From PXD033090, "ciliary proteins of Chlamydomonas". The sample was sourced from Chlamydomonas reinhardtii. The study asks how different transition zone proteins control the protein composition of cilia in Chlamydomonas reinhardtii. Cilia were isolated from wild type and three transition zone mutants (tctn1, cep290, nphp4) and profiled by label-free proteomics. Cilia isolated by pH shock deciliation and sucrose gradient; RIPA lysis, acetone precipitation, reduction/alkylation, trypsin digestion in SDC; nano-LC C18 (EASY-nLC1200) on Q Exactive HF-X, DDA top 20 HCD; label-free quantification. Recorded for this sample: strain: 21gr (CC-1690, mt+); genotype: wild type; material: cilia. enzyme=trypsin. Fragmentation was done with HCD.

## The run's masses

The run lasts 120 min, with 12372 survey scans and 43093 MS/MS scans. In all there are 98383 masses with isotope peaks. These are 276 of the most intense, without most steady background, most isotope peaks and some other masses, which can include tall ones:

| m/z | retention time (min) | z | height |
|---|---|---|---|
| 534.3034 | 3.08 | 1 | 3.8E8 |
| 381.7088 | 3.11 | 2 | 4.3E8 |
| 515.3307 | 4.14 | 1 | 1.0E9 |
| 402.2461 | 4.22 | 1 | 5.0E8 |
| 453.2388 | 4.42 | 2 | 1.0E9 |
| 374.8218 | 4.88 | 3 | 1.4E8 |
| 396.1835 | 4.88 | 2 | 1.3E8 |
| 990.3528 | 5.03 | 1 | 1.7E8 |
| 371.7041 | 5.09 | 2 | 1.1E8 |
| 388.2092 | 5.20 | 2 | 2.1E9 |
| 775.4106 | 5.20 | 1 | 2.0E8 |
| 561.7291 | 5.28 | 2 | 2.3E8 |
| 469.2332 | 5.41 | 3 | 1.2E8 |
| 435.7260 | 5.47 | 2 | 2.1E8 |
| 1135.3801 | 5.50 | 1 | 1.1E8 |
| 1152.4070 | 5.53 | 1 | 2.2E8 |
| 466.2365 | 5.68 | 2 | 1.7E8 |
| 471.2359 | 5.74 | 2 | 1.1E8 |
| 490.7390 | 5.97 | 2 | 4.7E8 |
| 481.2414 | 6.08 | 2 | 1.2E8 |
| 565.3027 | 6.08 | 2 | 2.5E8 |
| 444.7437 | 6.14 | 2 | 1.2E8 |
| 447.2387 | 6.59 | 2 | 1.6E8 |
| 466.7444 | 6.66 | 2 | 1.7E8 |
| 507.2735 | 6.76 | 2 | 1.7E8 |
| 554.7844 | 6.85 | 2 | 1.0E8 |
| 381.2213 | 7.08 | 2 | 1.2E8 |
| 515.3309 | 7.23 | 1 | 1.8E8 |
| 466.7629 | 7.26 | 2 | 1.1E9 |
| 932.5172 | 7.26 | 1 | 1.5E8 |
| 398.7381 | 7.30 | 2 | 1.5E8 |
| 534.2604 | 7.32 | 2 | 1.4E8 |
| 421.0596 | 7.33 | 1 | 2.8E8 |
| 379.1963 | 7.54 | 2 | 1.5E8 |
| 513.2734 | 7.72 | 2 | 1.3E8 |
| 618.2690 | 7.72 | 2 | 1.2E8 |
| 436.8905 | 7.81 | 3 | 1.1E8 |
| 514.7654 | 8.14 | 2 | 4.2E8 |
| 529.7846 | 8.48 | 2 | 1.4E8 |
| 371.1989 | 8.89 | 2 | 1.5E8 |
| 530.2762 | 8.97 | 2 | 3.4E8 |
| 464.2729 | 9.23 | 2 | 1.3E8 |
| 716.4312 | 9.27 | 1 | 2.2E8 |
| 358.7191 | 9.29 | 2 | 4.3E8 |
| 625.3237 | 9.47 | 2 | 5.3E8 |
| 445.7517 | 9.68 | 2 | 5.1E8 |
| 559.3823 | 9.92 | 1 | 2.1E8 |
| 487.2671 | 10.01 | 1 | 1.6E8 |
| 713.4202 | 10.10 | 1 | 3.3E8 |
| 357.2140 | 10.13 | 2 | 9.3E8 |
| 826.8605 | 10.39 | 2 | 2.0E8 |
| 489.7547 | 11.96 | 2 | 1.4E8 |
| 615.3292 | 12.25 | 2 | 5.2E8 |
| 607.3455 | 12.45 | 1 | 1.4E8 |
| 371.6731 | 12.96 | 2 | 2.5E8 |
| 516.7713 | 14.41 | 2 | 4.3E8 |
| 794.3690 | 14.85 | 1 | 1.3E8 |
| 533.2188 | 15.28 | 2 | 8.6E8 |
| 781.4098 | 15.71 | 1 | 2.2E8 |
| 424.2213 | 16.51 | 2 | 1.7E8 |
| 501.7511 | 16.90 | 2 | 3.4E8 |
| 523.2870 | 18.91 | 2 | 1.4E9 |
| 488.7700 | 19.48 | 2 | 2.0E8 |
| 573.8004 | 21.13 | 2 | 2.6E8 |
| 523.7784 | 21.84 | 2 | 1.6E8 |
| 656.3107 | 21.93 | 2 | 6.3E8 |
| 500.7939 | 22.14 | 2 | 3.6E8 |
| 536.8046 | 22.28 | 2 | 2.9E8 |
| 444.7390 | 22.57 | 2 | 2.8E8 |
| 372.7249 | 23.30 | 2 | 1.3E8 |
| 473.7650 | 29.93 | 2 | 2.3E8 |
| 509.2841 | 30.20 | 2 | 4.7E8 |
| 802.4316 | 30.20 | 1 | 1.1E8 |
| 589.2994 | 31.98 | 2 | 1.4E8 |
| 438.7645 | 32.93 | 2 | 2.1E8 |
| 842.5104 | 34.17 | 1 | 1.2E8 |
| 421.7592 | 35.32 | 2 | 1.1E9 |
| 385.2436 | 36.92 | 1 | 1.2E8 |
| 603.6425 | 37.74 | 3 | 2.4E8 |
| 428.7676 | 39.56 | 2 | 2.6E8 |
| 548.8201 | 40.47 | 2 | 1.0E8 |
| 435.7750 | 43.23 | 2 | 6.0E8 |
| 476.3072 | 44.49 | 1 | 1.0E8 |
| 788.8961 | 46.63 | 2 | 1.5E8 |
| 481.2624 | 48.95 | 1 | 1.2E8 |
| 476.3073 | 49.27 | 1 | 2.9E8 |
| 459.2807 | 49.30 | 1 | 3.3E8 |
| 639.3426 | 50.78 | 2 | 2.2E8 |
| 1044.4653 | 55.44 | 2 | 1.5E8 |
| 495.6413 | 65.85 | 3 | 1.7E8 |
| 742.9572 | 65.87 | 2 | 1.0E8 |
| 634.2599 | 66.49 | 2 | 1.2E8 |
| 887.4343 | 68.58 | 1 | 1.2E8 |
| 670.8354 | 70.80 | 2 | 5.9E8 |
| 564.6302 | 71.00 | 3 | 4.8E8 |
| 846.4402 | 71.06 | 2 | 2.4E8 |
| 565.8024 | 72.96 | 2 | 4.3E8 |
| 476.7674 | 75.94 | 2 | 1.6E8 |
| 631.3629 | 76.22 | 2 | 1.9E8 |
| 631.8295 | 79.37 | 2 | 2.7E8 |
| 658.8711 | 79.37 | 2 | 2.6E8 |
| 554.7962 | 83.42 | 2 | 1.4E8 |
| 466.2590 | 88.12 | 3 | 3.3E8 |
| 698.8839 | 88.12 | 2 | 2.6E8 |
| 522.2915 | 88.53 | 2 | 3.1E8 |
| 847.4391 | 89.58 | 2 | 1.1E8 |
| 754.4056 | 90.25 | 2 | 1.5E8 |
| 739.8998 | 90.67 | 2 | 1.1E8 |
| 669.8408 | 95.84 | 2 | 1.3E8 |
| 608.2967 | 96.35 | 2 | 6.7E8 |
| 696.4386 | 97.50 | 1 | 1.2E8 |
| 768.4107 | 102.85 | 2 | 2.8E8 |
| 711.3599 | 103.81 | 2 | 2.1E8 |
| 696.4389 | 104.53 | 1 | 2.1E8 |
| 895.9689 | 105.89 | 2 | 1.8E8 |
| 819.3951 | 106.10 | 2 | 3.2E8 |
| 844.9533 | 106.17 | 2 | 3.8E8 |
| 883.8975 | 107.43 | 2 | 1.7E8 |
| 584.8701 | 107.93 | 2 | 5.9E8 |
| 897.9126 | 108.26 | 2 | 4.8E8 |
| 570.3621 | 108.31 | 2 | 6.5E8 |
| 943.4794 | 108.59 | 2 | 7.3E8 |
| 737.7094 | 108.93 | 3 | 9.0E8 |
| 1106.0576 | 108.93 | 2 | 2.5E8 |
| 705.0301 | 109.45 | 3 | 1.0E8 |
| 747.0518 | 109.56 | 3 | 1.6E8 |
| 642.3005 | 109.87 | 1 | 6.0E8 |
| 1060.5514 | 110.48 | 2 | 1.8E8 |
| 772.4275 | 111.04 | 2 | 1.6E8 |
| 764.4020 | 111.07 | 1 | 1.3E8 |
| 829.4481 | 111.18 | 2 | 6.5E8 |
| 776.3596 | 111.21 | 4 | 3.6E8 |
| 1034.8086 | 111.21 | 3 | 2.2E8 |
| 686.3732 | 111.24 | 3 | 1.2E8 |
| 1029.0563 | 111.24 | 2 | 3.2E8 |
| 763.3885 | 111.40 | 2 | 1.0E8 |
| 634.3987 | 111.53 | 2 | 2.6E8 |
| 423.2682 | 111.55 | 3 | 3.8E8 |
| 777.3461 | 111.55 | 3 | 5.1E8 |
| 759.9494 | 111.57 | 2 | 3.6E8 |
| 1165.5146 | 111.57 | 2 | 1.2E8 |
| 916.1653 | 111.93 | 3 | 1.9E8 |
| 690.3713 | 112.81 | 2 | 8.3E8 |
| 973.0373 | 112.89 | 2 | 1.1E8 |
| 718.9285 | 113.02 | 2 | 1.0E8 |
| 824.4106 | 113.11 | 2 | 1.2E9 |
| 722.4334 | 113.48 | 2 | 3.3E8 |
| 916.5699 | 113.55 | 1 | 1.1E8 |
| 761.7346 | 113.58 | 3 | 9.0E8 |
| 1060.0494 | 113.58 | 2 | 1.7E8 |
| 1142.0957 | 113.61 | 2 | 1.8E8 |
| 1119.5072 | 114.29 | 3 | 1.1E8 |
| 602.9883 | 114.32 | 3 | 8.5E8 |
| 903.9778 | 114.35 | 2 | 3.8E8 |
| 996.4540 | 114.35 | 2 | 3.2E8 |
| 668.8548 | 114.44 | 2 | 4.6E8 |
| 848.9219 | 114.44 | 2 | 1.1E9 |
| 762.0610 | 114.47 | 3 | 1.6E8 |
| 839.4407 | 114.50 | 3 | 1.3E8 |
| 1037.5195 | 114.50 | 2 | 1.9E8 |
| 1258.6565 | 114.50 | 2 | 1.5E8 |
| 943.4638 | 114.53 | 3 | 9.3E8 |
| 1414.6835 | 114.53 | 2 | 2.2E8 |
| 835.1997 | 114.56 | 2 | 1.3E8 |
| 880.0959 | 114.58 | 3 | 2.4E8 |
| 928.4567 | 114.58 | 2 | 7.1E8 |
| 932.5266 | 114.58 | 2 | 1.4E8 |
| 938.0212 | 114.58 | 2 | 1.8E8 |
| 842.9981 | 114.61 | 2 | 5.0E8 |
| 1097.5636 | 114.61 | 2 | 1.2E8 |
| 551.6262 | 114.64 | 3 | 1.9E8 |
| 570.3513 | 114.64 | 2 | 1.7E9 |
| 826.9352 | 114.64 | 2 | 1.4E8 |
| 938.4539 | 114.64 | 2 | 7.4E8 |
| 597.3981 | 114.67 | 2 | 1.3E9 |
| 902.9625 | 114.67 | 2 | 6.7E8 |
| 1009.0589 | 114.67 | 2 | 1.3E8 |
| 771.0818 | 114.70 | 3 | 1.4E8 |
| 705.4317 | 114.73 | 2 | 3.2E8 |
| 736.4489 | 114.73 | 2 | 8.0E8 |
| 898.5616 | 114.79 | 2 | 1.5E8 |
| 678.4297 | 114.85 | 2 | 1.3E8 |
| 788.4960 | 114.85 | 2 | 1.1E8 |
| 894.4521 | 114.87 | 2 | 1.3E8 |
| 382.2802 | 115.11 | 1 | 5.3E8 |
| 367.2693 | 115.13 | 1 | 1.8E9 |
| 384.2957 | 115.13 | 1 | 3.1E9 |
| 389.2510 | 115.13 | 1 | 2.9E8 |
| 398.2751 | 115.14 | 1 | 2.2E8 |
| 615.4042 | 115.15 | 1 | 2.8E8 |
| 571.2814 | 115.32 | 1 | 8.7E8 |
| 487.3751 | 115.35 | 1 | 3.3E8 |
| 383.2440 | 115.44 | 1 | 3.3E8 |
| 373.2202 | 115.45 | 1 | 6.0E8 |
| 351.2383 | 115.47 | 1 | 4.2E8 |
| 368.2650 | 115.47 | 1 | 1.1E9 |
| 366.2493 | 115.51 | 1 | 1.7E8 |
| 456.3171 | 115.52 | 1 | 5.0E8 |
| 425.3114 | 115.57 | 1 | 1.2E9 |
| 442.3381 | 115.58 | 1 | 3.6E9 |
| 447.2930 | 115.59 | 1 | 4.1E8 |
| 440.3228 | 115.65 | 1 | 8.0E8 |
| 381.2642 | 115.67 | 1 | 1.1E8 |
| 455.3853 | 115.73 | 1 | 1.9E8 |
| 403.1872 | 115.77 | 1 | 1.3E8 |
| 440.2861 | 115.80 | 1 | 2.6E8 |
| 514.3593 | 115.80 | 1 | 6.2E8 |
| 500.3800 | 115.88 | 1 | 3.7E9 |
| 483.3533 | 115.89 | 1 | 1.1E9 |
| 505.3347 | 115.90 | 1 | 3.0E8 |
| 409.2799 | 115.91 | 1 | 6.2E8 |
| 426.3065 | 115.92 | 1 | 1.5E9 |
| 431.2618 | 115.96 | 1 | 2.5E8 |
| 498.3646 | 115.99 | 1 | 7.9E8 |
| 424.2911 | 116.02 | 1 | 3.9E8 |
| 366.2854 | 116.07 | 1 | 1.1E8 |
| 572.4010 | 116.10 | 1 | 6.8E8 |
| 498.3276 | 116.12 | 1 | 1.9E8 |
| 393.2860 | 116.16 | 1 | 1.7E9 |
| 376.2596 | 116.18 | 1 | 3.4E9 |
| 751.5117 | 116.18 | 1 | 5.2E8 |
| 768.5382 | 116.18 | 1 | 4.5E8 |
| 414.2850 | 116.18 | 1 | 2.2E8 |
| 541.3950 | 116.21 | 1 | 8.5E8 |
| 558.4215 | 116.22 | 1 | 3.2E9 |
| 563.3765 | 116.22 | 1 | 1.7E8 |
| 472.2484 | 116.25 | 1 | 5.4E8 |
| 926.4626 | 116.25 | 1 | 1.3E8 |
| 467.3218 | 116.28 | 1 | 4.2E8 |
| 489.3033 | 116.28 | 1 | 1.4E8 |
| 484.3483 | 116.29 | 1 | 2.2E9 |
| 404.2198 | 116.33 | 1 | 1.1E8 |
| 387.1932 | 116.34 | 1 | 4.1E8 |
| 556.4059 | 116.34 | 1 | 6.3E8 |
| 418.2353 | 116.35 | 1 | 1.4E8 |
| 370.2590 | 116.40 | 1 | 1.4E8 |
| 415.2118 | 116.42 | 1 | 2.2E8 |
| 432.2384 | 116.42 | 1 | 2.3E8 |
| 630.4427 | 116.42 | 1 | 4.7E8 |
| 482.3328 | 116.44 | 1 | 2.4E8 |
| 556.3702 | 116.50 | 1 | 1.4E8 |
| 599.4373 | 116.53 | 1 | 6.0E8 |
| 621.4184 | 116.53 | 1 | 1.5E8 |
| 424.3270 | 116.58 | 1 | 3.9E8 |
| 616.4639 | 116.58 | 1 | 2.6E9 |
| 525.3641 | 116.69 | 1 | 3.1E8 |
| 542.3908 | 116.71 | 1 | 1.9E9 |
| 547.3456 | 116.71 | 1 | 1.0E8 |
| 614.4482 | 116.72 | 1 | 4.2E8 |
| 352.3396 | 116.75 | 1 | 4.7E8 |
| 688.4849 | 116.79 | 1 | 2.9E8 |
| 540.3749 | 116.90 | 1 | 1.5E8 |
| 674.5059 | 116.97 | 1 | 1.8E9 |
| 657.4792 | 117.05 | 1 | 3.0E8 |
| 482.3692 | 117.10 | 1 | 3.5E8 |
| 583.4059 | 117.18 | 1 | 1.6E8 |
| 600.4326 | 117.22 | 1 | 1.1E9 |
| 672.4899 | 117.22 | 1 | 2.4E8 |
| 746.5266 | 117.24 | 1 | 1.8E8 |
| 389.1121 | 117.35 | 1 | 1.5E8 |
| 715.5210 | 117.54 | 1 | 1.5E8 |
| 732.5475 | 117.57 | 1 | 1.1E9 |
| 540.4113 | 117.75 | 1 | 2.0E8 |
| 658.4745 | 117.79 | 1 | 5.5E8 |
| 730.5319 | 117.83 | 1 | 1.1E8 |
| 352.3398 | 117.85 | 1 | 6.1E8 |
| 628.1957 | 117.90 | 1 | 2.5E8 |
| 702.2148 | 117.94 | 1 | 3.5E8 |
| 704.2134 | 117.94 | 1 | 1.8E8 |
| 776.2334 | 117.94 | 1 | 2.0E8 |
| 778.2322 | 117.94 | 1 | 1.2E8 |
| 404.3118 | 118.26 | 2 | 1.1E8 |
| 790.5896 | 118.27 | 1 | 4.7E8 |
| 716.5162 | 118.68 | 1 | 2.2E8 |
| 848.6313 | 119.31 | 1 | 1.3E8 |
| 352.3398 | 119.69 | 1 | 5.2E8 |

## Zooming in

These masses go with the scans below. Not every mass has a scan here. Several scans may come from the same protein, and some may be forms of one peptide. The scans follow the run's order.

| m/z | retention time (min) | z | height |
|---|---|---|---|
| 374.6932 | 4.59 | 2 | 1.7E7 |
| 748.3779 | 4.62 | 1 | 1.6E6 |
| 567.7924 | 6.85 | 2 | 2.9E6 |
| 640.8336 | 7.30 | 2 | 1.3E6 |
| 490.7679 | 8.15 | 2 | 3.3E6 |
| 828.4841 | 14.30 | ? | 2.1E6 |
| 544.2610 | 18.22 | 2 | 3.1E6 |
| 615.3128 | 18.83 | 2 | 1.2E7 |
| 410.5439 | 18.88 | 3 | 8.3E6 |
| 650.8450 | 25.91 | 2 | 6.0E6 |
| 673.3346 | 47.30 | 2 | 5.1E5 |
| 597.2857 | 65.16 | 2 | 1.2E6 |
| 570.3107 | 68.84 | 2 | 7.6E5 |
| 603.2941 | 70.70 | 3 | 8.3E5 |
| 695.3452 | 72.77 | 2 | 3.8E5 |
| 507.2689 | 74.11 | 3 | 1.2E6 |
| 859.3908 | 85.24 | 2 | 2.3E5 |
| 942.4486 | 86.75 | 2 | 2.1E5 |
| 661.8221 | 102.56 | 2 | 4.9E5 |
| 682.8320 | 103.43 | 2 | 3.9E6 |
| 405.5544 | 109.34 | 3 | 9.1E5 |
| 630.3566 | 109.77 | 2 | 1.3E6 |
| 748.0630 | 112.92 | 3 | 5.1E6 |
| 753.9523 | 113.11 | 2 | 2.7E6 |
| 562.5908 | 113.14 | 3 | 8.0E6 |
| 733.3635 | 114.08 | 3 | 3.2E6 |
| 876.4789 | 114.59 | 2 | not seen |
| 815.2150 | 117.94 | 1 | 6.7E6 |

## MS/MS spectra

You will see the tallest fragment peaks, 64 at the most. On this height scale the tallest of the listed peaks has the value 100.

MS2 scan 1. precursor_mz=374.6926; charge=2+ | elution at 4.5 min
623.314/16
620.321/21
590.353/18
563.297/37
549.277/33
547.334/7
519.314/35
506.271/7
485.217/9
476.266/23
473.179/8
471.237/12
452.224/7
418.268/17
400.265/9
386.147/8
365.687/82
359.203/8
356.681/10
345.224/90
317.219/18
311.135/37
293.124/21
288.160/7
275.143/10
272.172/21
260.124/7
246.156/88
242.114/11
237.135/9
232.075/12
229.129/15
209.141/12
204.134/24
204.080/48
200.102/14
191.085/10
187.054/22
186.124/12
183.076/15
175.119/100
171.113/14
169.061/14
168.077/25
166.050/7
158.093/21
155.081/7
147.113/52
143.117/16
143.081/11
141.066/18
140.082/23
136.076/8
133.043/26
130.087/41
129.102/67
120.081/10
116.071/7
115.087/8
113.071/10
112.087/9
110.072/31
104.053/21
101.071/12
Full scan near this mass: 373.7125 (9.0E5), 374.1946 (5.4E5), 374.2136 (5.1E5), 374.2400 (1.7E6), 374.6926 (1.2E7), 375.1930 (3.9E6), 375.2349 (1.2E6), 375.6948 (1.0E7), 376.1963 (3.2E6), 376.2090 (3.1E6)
Possible identities: {"QGSMVAR": "99%"}
Peak identities: 101.071: a1, 104.053: immonium M, 112.087: immonium R-NH3, 158.093: a2, 168.077: b2-H2O, 169.061: b2-NH3, 175.119: y1, 229.129: y2-NH3, 246.156: y2, 345.224: y3, 365.687: prec-H2O 2+, 386.147: b4-H2O, 476.266: y4, 485.217: b5-H2O, 563.297: y5, 620.321: y6

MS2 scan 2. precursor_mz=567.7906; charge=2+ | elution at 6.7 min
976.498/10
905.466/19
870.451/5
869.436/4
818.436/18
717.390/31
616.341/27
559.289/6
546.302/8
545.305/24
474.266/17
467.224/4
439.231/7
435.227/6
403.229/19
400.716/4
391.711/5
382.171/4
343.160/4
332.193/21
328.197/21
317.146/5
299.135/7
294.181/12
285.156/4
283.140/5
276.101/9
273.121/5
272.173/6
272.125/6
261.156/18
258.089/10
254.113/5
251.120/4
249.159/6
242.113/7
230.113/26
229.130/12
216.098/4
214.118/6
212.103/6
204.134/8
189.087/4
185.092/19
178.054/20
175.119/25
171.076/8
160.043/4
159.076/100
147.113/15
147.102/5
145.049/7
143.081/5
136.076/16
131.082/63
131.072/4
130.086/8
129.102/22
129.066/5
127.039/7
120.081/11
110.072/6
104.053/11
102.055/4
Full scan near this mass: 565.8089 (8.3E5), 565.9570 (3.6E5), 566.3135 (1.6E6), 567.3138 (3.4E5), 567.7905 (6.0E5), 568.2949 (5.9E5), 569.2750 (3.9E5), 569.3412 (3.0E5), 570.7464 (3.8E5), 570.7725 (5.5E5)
Possible identities: {"SAASTTAAAAAGGK": "99%"}
Peak identities: 129.066: int AG, 129.102: y1-H2O, 130.086: y1-NH3, 131.082: a2, 143.081: int AA, 147.113: y1, 159.076: b2, 171.076: int ST-H2O, 189.087: int ST, 204.134: y2, 212.103: b3-H2O, 214.118: int AAA, 230.113: b3, 261.156: y3, 285.156: int AAAA, 299.135: b4-H2O, 317.146: b4, 332.193: y4, 400.716: y10-H2O 2+, 403.229: y5, 474.266: y6, 545.305: y7, 616.341: y8, 717.390: y9, 818.436: y10, 905.466: y11, 976.498: y12

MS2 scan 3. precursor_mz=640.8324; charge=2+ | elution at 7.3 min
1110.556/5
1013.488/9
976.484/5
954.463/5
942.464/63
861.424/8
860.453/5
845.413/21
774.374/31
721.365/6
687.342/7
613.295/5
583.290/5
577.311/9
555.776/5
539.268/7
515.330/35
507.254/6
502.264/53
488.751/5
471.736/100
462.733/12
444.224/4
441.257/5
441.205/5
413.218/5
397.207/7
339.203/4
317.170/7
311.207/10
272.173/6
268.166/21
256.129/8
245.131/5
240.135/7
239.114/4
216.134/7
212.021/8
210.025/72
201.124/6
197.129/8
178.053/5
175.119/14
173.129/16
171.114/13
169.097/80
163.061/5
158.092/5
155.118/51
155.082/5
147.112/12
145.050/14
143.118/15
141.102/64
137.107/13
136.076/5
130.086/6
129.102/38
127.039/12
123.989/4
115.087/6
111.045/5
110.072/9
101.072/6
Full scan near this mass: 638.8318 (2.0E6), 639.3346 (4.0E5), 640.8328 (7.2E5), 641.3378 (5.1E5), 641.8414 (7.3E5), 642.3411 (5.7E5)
Possible identities: {"VAPAPASGQPGGGSK": "99%"}
Peak identities: 101.072: immonium Q, 129.102: y1-H2O, 130.086: y1-NH3, 143.118: a2, 147.112: y1, 171.114: b2, 216.134: y2-H2O, 240.135: int APA, 256.129: int PAS, 268.166: b3, 311.207: a4, 339.203: b4, 462.733: y11-H2O 2+, 471.736: y11 2+, 502.264: y6, 507.254: y12 2+, 555.776: y13 2+, 613.295: y7-NH3, 687.342: y8, 774.374: y9, 845.413: y10, 942.464: y11, 1110.556: y13

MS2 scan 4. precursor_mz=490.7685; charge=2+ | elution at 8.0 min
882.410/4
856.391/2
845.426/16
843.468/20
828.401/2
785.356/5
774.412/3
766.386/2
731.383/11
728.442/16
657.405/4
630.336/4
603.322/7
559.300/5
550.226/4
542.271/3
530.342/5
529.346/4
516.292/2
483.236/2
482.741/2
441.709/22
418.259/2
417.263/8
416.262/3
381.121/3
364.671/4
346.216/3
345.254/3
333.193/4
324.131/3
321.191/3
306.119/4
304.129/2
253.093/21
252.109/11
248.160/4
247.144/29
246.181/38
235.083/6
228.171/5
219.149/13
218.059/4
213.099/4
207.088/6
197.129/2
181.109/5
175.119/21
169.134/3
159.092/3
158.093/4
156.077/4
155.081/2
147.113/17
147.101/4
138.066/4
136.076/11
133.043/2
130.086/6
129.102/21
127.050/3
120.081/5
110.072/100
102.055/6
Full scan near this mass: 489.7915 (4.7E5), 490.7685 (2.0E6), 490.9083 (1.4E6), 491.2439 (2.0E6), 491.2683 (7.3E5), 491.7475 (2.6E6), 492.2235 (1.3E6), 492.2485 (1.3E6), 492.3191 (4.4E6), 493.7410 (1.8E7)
Possible identities: {"HDAQLAAVR": "99%"}
Peak identities: 110.072: immonium H, 158.093: y1-NH3, 175.119: y1, 235.083: b2-H2O, 253.093: b2, 306.119: b3-H2O, 324.131: b3, 416.262: y4, 529.346: y5, 657.405: y6, 728.442: y7, 843.468: y8
Probable co-eluting peptide: HNTAPTWR (2+, m/z 491.75): 252.109: b2, 559.300: y4, 630.336: y5, 731.383: y6, 845.426: y7

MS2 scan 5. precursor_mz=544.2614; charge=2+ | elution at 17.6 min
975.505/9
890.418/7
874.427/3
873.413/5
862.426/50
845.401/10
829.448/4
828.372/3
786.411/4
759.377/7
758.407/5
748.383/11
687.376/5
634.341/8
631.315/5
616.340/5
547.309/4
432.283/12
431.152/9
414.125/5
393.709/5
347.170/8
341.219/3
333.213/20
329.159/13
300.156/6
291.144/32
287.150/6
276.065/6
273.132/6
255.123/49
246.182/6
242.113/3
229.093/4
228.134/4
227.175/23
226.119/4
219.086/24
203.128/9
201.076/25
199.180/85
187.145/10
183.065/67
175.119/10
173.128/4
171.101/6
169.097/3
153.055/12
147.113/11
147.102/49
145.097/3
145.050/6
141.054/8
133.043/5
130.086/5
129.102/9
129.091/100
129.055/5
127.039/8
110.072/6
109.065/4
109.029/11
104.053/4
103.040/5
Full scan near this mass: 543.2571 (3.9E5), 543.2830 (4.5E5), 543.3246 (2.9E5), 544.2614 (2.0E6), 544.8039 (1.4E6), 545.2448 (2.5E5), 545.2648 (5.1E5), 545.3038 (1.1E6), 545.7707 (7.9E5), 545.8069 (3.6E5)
Possible identities: not identified
Part of the spectrum fits: IINNSDVSVK (2+, m/z 544.80): 147.113: y1, 227.175: b2, 246.182: y2, 333.213: y3, 341.219: b3, 432.283: y4, 547.309: y5, 634.341: y6, 748.383: y7, 862.426: y8, 975.505: y9

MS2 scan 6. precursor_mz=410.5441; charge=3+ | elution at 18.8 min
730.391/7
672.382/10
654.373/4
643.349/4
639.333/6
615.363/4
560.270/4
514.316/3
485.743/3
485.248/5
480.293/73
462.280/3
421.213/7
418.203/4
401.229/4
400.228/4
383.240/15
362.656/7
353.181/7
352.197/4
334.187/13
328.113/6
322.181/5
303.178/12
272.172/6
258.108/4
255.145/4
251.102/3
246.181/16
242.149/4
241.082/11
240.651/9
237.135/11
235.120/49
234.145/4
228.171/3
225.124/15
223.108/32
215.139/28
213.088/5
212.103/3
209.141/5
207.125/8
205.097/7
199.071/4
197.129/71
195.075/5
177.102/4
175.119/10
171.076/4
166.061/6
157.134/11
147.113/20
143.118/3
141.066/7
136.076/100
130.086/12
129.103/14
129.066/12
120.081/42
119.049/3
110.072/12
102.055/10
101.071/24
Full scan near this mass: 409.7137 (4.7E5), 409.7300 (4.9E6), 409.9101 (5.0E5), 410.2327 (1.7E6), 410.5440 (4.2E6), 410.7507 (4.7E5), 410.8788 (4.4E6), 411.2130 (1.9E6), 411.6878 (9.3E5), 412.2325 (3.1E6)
Possible identities: {"ELQESYPHVK": "99%"}
Peak identities: 101.071: immonium Q, 102.055: a1, 110.072: immonium H, 129.103: y1-H2O, 130.086: y1-NH3, 136.076: immonium Y, 147.113: y1, 207.125: int PH-CO, 209.141: int HV-CO, 215.139: a2, 223.108: int SY-CO, 225.124: b2-H2O, 228.171: y2-H2O, 235.120: int PH, 237.135: int HV, 240.651: y4 2+, 242.149: int LQ, 246.181: y2, 251.102: int SY, 258.108: int QE, 322.181: y5 2+, 334.187: int PHV, 353.181: b3-H2O, 383.240: y3, 421.213: y7-H2O 2+, 462.280: y4-H2O, 480.293: y4, 485.248: y8-H2O 2+, 730.391: y6

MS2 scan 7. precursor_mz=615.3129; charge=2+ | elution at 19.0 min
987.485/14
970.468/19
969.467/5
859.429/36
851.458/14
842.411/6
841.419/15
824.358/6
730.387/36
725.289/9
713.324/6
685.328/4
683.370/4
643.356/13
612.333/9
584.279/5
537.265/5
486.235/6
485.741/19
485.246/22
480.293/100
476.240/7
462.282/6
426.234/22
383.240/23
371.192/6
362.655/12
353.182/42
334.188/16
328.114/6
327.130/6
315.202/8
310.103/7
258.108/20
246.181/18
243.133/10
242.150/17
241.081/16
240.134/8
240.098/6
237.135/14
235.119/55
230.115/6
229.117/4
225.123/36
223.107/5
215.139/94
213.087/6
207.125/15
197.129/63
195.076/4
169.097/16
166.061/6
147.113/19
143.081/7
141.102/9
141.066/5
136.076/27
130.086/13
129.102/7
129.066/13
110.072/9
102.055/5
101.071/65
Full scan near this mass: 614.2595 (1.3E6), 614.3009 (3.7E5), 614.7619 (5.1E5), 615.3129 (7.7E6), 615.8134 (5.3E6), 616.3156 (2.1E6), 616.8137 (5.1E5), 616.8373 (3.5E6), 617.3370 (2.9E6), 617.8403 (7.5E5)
The same neutral mass as scan 6, in a different charge state and at about the same time. Shared peaks include scan 6's y1, y2, y3, y4 and y6.
Possible identities: {"ELQESYPHVK": "99%"}
Peak identities: 101.071: immonium Q, 102.055: a1, 110.072: immonium H, 129.102: y1-H2O, 130.086: y1-NH3, 136.076: immonium Y, 147.113: y1, 207.125: int PH-CO, 215.139: a2, 225.123: b2-H2O, 230.115: int QE-CO, 235.119: int PH, 237.135: int HV, 240.098: int QE-H2O, 242.150: int LQ, 243.133: b2, 246.181: y2, 258.108: int QE, 334.188: int PHV, 353.182: b3-H2O, 371.192: b3, 383.240: y3, 462.282: y4-H2O, 480.293: y4, 485.246: y8-H2O 2+, 643.356: y5, 730.387: y6, 841.419: y7-H2O, 842.411: y7-NH3, 859.429: y7, 970.468: y8-NH3, 987.485: y8

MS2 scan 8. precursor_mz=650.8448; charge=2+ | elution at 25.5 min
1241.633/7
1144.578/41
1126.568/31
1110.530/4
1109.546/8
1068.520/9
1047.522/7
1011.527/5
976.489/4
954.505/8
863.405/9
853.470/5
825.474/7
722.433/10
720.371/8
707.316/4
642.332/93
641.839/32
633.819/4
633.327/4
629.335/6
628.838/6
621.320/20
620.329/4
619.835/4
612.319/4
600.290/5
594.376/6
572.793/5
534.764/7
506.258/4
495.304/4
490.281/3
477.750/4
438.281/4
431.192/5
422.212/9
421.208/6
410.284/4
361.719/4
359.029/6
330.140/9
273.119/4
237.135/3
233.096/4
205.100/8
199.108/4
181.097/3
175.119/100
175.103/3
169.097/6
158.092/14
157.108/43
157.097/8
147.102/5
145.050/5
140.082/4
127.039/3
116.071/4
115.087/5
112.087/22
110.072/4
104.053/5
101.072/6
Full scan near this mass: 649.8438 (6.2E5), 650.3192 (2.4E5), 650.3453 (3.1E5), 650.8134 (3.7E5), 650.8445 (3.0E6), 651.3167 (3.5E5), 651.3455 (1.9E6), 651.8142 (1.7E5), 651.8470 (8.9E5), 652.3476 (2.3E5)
Possible identities: {"RPALGVQMTGDR": "99%"}
Peak identities: 101.072: immonium Q, 104.053: immonium M, 112.087: immonium R-NH3, 157.097: int GV, 157.108: y1-H2O, 158.092: y1-NH3, 169.097: int PA, 175.119: y1, 205.100: int MT-CO, 233.096: int MT, 237.135: b2-NH3, 273.119: y2-NH3, 330.140: y3-NH3, 361.719: b7 2+, 410.284: a4, 431.192: y4-NH3, 438.281: b4, 495.304: b5, 572.793: y11 2+, 594.376: b6, 641.839: prec-H2O 2+, 642.332: prec-NH3 2+, 707.316: y6, 722.433: b7, 825.474: a8, 853.470: b8, 863.405: y8, 976.489: y9, 1047.522: y10, 1109.546: b11-NH3, 1126.568: b11, 1144.578: y11

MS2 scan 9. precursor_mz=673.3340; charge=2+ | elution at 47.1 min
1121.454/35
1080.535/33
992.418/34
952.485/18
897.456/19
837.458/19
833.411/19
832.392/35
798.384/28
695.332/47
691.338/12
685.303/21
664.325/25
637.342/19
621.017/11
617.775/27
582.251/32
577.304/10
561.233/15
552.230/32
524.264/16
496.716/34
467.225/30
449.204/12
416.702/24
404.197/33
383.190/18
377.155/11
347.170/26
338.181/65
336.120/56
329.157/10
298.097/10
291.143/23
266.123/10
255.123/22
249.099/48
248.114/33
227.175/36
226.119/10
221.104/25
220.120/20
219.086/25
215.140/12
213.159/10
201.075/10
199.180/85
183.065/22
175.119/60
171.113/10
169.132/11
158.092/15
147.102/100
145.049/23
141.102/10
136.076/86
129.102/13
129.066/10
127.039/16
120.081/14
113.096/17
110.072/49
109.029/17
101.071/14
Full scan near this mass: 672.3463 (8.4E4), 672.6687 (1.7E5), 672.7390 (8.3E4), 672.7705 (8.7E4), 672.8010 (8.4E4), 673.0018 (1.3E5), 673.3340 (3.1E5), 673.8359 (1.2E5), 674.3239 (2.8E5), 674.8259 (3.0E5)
Possible identities: {"QHQDTVLWYR": "90%"}
Peak identities: 101.071: a1, 110.072: immonium H, 136.076: immonium Y, 158.092: y1-NH3, 175.119: y1, 248.114: b2-H2O, 249.099: b2-NH3, 266.123: b2, 338.181: y2, 377.155: b3-NH3, 524.264: y3, 637.342: y4, 664.325: prec-H2O 2+, 837.458: y6, 952.485: y7, 1080.535: y8
Probable co-eluting peptide: LLEC[+57.0215]HLDEYR (2+, m/z 674.32): 227.175: b2, 467.225: y3, 582.251: y4, 695.332: y5, 832.392: y6, 992.418: y7

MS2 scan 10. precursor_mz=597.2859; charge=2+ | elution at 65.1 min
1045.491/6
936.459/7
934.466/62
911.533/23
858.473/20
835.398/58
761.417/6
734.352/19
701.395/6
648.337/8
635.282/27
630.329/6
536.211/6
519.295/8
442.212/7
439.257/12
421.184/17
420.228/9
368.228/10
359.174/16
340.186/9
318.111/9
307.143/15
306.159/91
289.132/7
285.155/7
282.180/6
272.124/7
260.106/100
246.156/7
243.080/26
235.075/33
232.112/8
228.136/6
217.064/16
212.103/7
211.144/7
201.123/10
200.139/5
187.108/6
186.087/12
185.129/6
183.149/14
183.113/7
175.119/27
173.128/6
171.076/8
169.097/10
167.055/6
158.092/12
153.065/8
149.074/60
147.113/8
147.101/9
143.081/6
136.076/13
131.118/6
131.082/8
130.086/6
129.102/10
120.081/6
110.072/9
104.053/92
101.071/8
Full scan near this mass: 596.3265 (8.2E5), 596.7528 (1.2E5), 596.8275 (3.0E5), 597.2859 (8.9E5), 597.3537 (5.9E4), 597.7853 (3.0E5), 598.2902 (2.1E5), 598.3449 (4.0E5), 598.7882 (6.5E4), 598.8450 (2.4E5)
Possible identities: {"MQVTVVDDMR": "99%"}
Peak identities: 101.071: immonium Q, 104.053: immonium M, 158.092: y1-NH3, 173.128: int VT-CO, 175.119: y1, 183.113: int VT-H2O, 200.139: int QV-CO, 201.123: int VT, 228.136: int QV, 232.112: a2, 243.080: b2-NH3, 260.106: b2, 289.132: y2-NH3, 306.159: y2, 359.174: b3, 421.184: y3, 442.212: b4-H2O, 536.211: y4, 635.282: y5, 734.352: y6, 835.398: y7, 934.466: y8, 1045.491: y9-NH3

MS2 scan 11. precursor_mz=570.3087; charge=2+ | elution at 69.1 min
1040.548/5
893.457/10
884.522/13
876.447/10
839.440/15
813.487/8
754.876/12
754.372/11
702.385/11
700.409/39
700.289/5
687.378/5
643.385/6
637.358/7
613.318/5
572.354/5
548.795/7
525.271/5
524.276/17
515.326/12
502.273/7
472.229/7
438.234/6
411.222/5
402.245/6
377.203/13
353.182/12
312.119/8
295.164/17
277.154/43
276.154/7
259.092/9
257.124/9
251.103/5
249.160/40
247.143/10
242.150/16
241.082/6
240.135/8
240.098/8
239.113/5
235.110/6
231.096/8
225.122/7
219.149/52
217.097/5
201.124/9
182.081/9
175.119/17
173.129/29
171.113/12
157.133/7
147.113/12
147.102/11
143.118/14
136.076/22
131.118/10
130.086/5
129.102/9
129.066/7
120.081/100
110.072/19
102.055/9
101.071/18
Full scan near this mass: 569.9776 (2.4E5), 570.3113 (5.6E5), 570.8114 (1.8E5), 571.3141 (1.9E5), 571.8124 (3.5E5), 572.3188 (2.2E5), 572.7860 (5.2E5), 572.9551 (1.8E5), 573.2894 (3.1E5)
Possible identities: {"FVQQIFTEK": "95%"}
Peak identities: 101.071: immonium Q, 102.055: immonium E, 120.081: immonium F, 129.102: y1-H2O, 130.086: y1-NH3, 147.113: y1, 219.149: a2, 247.143: b2, 276.154: y2, 377.203: y3, 438.234: y7-H2O 2+, 524.276: y4, 637.358: y5, 876.447: y7-NH3, 893.457: y7

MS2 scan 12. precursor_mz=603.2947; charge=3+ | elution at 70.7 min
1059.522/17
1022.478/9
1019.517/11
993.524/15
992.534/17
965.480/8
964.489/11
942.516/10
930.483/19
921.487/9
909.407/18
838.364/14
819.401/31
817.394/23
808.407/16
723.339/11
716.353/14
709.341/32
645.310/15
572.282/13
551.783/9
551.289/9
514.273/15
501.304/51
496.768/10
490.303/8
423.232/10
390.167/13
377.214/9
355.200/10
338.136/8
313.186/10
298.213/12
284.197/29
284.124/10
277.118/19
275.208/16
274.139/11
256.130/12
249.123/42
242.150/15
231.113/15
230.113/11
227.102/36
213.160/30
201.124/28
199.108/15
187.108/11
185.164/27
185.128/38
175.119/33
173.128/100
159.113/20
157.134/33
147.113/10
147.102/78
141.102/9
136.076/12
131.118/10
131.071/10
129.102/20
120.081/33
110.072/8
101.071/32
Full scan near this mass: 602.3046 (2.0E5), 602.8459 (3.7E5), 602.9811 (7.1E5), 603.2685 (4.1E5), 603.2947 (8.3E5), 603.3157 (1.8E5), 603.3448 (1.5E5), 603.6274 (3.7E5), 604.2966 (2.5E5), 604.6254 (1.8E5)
Possible identities: {"EFVGSTQELTAMHTTR": "99%"}
Peak identities: 101.071: immonium Q, 110.072: immonium H, 120.081: immonium F, 175.119: y1, 249.123: a2, 277.118: b2, 377.214: y3, 514.273: y4, 645.310: y5, 716.353: y6, 817.394: y7, 930.483: y8, 1059.522: y9
Probable co-eluting peptide: VLALVHYYAR (2+, m/z 602.85): 213.160: b2, 284.197: b3, 572.282: y4, 709.341: y5, 808.407: y6, 921.487: y7, 992.534: y8

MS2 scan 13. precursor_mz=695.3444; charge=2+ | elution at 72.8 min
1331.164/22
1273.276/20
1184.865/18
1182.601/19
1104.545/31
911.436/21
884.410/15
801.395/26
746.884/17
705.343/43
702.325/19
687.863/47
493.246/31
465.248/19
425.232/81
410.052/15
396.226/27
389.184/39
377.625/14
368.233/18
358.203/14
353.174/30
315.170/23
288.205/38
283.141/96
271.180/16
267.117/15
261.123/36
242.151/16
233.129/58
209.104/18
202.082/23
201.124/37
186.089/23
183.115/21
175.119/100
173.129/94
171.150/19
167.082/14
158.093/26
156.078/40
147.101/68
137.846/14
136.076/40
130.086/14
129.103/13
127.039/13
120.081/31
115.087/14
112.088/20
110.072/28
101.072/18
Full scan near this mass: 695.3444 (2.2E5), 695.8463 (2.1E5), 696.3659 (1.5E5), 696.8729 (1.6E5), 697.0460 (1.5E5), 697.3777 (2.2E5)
Possible identities: none found

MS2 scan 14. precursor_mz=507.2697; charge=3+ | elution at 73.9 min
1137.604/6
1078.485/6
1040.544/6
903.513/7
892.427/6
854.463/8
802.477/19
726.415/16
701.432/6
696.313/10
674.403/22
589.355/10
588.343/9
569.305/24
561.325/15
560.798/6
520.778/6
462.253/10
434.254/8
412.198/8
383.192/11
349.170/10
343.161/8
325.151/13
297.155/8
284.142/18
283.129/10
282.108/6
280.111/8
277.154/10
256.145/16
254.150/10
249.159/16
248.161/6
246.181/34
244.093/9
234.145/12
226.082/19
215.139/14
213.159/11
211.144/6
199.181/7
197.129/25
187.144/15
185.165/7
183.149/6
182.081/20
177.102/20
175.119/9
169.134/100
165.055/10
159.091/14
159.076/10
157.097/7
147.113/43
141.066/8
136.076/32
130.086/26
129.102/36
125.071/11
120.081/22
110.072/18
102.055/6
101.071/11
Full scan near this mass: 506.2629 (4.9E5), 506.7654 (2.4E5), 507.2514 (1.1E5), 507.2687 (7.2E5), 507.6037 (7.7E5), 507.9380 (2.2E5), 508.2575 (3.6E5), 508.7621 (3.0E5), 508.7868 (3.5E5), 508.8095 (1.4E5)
Possible identities: {"PVGEPWQHTLEVK": "99%"}
Peak identities: 101.071: immonium Q, 102.055: immonium E, 110.072: immonium H, 129.102: y1-H2O, 130.086: y1-NH3, 147.113: y1, 159.091: immonium W, 169.134: a2, 197.129: b2, 246.181: y2, 254.150: b3, 383.192: b4, 412.198: int PWQ, 520.778: y8 2+, 560.798: y9-NH3 2+, 569.305: y9 2+, 589.355: y5, 726.415: y6, 1040.544: y8, 1137.604: y9

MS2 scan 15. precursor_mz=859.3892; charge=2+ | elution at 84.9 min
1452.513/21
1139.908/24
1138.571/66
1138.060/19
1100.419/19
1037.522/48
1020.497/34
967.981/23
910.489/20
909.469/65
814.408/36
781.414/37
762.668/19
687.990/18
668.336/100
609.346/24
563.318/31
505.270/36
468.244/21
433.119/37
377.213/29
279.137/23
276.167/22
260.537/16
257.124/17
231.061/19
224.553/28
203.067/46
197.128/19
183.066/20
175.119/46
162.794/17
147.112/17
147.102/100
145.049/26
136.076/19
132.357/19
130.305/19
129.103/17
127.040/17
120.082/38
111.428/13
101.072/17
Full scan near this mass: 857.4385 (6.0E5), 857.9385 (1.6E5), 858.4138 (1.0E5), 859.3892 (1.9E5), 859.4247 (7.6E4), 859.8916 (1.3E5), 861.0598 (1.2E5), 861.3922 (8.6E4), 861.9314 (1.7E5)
Possible identities: {"SDDDFTQQLYQTTR": "99%"}
Peak identities: 101.072: immonium Q, 120.082: immonium F, 136.076: immonium Y, 175.119: y1, 203.067: b2, 231.061: int DD, 257.124: int QQ, 276.167: y2, 377.213: y3, 433.119: b4, 505.270: y4, 668.336: y5, 781.414: y6, 909.469: y7, 1020.497: y8-NH3, 1037.522: y8, 1138.571: y9

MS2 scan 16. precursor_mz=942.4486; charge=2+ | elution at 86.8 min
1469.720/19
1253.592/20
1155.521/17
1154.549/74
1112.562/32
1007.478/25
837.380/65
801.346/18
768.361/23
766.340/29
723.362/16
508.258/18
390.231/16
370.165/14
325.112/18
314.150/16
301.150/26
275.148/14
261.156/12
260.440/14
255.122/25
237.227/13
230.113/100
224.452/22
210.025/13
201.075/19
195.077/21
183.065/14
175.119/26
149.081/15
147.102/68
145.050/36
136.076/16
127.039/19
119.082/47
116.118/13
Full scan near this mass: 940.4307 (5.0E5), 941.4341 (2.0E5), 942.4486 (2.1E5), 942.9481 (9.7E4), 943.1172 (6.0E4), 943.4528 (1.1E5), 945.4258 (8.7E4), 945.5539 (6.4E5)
Possible identities: {"TQAGGTDVFAVAC[+57.0215]TDGSVK": "90%"}
Peak identities: 230.113: b2, 301.150: b3, 390.231: y4, 766.340: y7, 837.380: y8, 1007.478: y10, 1154.549: y11

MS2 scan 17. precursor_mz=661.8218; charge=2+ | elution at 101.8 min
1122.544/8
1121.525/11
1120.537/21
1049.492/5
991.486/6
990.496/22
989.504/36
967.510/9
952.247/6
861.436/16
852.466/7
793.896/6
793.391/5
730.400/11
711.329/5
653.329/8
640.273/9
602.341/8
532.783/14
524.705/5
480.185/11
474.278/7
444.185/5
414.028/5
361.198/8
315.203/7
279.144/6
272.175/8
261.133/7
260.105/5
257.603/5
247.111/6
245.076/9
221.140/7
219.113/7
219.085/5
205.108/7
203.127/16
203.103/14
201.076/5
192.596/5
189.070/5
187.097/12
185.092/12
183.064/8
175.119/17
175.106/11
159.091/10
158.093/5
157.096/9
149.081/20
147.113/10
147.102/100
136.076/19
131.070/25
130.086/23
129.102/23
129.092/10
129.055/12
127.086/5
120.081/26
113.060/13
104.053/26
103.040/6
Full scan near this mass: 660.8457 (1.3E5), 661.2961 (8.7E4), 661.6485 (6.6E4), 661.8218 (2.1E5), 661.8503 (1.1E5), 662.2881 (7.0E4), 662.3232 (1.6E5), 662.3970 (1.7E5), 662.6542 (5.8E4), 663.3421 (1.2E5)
Possible identities: {"TTMGAMQQLWR": "99%"}
Peak identities: 104.053: immonium M, 158.093: y1-NH3, 159.091: immonium W, 175.106: a2, 175.119: y1, 185.092: b2-H2O, 203.103: b2, 260.105: int MGA, 361.198: y2, 444.185: b5-H2O, 474.278: y3, 602.341: y4, 730.400: y5, 861.436: y6, 989.504: y8, 1120.537: y9

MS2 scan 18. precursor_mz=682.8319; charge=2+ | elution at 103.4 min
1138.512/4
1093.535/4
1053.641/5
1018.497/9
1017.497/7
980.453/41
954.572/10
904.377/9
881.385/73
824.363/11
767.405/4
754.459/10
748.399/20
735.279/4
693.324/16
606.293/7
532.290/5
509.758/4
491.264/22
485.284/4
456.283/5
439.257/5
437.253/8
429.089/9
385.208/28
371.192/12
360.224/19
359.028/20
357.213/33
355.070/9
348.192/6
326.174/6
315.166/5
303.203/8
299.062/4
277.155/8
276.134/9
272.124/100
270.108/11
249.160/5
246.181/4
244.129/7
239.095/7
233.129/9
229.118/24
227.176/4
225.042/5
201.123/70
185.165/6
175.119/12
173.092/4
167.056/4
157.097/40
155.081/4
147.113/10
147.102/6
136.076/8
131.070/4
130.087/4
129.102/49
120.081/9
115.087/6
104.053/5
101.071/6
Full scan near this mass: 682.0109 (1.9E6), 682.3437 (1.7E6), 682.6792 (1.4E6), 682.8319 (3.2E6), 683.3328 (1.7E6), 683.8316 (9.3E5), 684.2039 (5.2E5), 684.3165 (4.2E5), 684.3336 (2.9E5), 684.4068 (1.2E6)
Possible identities: {"GVDIVGMSDMGGVK": "99%"}
Peak identities: 104.053: immonium M, 129.102: a2, 130.087: y1-NH3, 147.113: y1, 157.097: b2, 201.123: int DI-CO, 229.118: int DI, 244.129: a3, 246.181: y2, 272.124: b3, 303.203: y3, 357.213: a4, 360.224: y4, 385.208: b4, 491.264: y5, 606.293: y6, 693.324: y7, 824.363: y8, 881.385: y9, 980.453: y10, 1093.535: y11
Probable co-eluting peptide: GKEQGGPLPYPGDPVDVYR (3+, m/z 682.01): 175.119: y1, 315.166: b3, 437.253: y3, 748.399: y6, 767.405: b8, 1017.497: y9

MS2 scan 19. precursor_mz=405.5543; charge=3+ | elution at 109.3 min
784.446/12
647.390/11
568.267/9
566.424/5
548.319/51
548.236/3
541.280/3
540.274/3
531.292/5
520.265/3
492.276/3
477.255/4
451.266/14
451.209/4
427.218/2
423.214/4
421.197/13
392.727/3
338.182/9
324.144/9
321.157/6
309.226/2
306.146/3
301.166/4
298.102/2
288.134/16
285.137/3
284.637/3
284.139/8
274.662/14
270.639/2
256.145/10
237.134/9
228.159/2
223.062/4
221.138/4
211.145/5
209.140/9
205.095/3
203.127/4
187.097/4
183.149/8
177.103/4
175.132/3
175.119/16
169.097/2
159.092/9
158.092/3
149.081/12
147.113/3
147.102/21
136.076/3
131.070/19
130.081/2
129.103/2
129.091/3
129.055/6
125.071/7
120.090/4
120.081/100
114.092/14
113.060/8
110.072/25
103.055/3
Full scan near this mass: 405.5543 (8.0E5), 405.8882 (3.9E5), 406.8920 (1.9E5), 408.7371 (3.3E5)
Possible identities: {"FPWHVPLYR": "99%"}
Peak identities: 110.072: immonium H, 120.081: immonium F, 136.076: immonium Y, 158.092: y1-NH3, 159.092: immonium W, 175.119: y1, 183.149: int PL-CO, 209.140: int HV-CO, 211.145: int PL, 237.134: int HV, 256.145: int PW-CO, 274.662: y4 2+, 284.139: int PW, 284.637: b4 2+, 321.157: y2-NH3, 324.144: int WH, 338.182: y2, 392.727: y6 2+, 421.197: int PWH, 423.214: int WHV, 451.266: y3, 477.255: y7-NH3 2+, 520.265: int PWHV, 531.292: y4-NH3, 540.274: a4, 548.319: y4, 568.267: b4, 647.390: y5, 784.446: y6

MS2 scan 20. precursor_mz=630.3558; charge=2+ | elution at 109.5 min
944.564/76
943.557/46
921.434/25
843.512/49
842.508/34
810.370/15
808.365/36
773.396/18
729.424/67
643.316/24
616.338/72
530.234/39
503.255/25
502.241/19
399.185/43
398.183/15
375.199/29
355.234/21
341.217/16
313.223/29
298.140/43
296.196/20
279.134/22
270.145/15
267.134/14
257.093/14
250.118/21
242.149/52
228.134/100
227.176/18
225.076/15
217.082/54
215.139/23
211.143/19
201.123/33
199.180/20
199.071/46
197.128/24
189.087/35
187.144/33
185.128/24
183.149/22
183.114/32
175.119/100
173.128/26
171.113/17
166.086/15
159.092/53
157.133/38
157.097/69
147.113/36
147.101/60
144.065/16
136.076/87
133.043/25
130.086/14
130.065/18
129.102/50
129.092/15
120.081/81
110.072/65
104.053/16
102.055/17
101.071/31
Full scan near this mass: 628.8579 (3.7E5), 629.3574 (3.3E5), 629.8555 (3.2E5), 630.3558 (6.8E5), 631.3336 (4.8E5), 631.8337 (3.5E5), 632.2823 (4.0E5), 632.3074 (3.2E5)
Possible identities: {"DTVTLLLQAER picked at isotope +1": "99%"}
Peak identities: 101.071: immonium Q, 102.055: immonium E, 175.119: y1, 189.087: a2, 199.071: b2-H2O, 217.082: b2, 298.140: b3-H2O, 355.234: int LLQ, 375.199: y3, 399.185: b4-H2O, 503.255: y4, 616.338: y5, 729.424: y6, 842.508: y7, 843.512: y7 iso1, 943.557: y8, 944.564: y8 iso1

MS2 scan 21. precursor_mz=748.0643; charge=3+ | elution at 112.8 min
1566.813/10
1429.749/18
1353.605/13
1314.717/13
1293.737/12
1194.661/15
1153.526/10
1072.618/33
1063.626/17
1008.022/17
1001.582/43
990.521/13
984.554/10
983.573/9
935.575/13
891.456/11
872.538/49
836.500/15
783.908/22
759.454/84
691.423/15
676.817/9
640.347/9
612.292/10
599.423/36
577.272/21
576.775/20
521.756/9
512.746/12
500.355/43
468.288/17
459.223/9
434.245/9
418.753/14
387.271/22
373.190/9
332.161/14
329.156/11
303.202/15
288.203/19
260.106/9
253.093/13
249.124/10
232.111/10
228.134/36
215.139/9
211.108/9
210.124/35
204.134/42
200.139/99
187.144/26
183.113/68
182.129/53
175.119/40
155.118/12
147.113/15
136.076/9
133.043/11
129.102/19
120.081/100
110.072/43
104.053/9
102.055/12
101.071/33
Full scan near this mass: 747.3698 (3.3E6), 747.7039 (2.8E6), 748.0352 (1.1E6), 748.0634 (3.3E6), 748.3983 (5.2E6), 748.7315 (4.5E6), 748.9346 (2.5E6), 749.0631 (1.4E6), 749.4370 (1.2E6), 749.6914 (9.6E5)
Possible identities: {"QVFTTVHDNQAEIC[+57.0215]VLVLR": "99%"}
Peak identities: 101.071: a1, 102.055: immonium E, 110.072: immonium H, 120.081: immonium F, 133.043: immonium C(cam), 175.119: y1, 200.139: a2, 210.124: b2-H2O, 211.108: b2-NH3, 228.134: b2, 232.111: int C[+57.0215]V-CO, 249.124: int FT, 253.093: int HD, 260.106: int C[+57.0215]V, 288.203: y2, 373.190: int IC[+57.0215]V, 387.271: y3, 459.223: b4-NH3, 500.355: y4, 512.746: b9-H2O 2+, 521.756: b9 2+, 576.775: b10-H2O 2+, 577.272: b10-NH3 2+, 599.423: y5, 612.292: b11-H2O 2+, 676.817: b12-H2O 2+, 759.454: y6, 783.908: y13 2+, 872.538: y7, 983.573: y8-H2O, 984.554: y8-NH3, 1001.582: y8, 1008.022: y17 2+, 1072.618: y9, 1153.526: b10-NH3, 1314.717: y11, 1353.605: b12-NH3, 1429.749: y12, 1566.813: y13

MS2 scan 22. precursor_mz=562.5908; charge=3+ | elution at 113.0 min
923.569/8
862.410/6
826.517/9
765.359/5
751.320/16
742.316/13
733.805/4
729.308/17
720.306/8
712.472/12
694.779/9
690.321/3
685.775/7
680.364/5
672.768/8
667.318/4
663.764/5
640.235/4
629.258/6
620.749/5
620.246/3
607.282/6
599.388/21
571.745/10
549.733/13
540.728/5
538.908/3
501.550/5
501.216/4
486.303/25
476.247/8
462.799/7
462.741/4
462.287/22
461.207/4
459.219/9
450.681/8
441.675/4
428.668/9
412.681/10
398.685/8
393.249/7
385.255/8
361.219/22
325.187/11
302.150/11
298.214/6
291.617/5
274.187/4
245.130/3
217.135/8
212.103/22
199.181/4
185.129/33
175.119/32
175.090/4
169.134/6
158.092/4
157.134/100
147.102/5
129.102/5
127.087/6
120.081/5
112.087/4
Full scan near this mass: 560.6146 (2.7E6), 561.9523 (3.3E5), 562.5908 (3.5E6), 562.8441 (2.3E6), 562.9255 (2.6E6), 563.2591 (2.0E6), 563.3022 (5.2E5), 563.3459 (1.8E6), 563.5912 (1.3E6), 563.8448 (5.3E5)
Possible identities: no peptide assigned

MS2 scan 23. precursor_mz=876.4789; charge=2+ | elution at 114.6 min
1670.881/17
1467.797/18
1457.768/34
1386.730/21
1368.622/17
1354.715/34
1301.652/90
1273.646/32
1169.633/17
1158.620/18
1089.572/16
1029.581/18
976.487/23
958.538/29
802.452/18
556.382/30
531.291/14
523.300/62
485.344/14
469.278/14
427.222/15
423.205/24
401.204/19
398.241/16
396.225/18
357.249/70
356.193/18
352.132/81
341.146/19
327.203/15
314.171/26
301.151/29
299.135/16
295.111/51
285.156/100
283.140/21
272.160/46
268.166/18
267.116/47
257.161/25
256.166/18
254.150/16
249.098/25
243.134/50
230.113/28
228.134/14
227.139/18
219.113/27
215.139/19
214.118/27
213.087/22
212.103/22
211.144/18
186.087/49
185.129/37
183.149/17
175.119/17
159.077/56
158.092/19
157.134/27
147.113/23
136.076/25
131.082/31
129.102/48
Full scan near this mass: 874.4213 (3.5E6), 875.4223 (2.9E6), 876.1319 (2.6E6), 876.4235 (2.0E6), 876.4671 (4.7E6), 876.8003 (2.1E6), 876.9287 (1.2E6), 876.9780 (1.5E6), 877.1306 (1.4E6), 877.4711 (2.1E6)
Possible identities: {"NAVIGQFDLTGLPPGPR": "90%"}
Peak identities: 158.092: a2, 175.119: y1, 186.087: b2, 257.161: a3, 285.156: b3, 398.241: b4, 523.300: y5, 1169.633: y11, 1354.715: y13, 1467.797: y14

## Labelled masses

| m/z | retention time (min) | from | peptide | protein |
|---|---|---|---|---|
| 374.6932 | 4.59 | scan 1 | QGSMVAR | Uncharacterized protein (A0A2K3CXG4) |
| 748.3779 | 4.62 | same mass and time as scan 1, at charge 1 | QGSMVAR | Uncharacterized protein (A0A2K3CXG4) |
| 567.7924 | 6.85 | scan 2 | SAASTTAAAAAGGK | TRP-like ion channel (Q0Z852) |
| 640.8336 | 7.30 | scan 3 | VAPAPASGQPGGGSK | TRP-like ion channel (Q0Z852) |
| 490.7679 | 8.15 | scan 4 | HDAQLAAVR | Uncharacterized protein (A0A2K3E2H5) |
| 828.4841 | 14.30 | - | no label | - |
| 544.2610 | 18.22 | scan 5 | no label | - |
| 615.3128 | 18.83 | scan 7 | ELQESYPHVK | Uncharacterized protein (A8JG73) |
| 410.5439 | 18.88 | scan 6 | ELQESYPHVK | Uncharacterized protein (A8JG73) |
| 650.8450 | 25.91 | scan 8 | RPALGVQMTGDR | Uncharacterized protein (A0A2K3CXG4) |
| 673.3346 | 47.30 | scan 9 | QHQDTVLWYR | Intraflagellar transport protein 80 (A5Z0S9) |
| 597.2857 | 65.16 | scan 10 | MQVTVVDDMR | Intraflagellar transport protein 80 (A5Z0S9) |
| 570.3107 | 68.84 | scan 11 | FVQQIFTEK | TRP-like ion channel (Q0Z852) |
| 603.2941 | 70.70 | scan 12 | EFVGSTQELTAMHTTR | TRP-like ion channel (Q0Z852) |
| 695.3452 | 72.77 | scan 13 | no label | - |
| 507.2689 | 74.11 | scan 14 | PVGEPWQHTLEVK | Intraflagellar transport protein 80 (A5Z0S9) |
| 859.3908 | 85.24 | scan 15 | SDDDFTQQLYQTTR | Uncharacterized protein (A0A2K3E2H5) |
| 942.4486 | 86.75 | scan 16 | TQAGGTDVFAVAC[+57.0215]TDGSVK | Intraflagellar transport protein 80 (A5Z0S9) |
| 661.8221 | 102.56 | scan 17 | TTMGAMQQLWR | Uncharacterized protein (A0A2K3E2H5) |
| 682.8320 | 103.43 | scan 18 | GVDIVGMSDMGGVK | Uncharacterized protein (A8JG73) |
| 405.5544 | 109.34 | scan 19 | FPWHVPLYR | TRP-like ion channel (Q0Z852) |
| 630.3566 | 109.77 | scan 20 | DTVTLLLQAER picked at isotope +1 | Intraflagellar transport protein 80 (A5Z0S9) |
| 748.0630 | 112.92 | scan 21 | QVFTTVHDNQAEIC[+57.0215]VLVLR | Uncharacterized protein (A0A2K3CXG4) |
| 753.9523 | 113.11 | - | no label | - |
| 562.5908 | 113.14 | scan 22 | no label | - |
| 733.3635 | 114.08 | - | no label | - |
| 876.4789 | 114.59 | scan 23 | NAVIGQFDLTGLPPGPR | Uncharacterized protein (A0A2K3CXG4) |
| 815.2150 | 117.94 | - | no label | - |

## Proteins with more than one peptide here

- Scans 1, 8, 21 and 23: 4 peptides of Uncharacterized protein (CHLRE_14g613600v5, A0A2K3CXG4). These scans cover residues 26-37, 54-72, 81-97 and 132-138 of its 148 residues.
- Scans 2, 3, 11, 12 and 19: 5 peptides of TRP-like ion channel (CHLRE_10g452950v5, Q0Z852). These scans cover residues 3-17, 108-123, 297-310, 423-431 and 493-501 of its 901 residues.
- Scans 4, 15 and 17: 3 peptides of Uncharacterized protein (CHLRE_02g103700v5, A0A2K3E2H5). These scans cover residues 48-58, 122-135 and 164-172 of its 460 residues.
- Scans 6, 7 and 18: 2 peptides of Uncharacterized protein (CHLRE_05g233050v5, A8JG73). These scans cover residues 15-28 and 90-99 of its 180 residues.
- Scans 9, 10, 14, 16 and 20: 5 peptides of Intraflagellar transport protein 80 (CHLRE_03g204150v5, A5Z0S9). These scans cover residues 70-88, 307-316, 373-383, 451-463 and 705-714 of its 765 residues.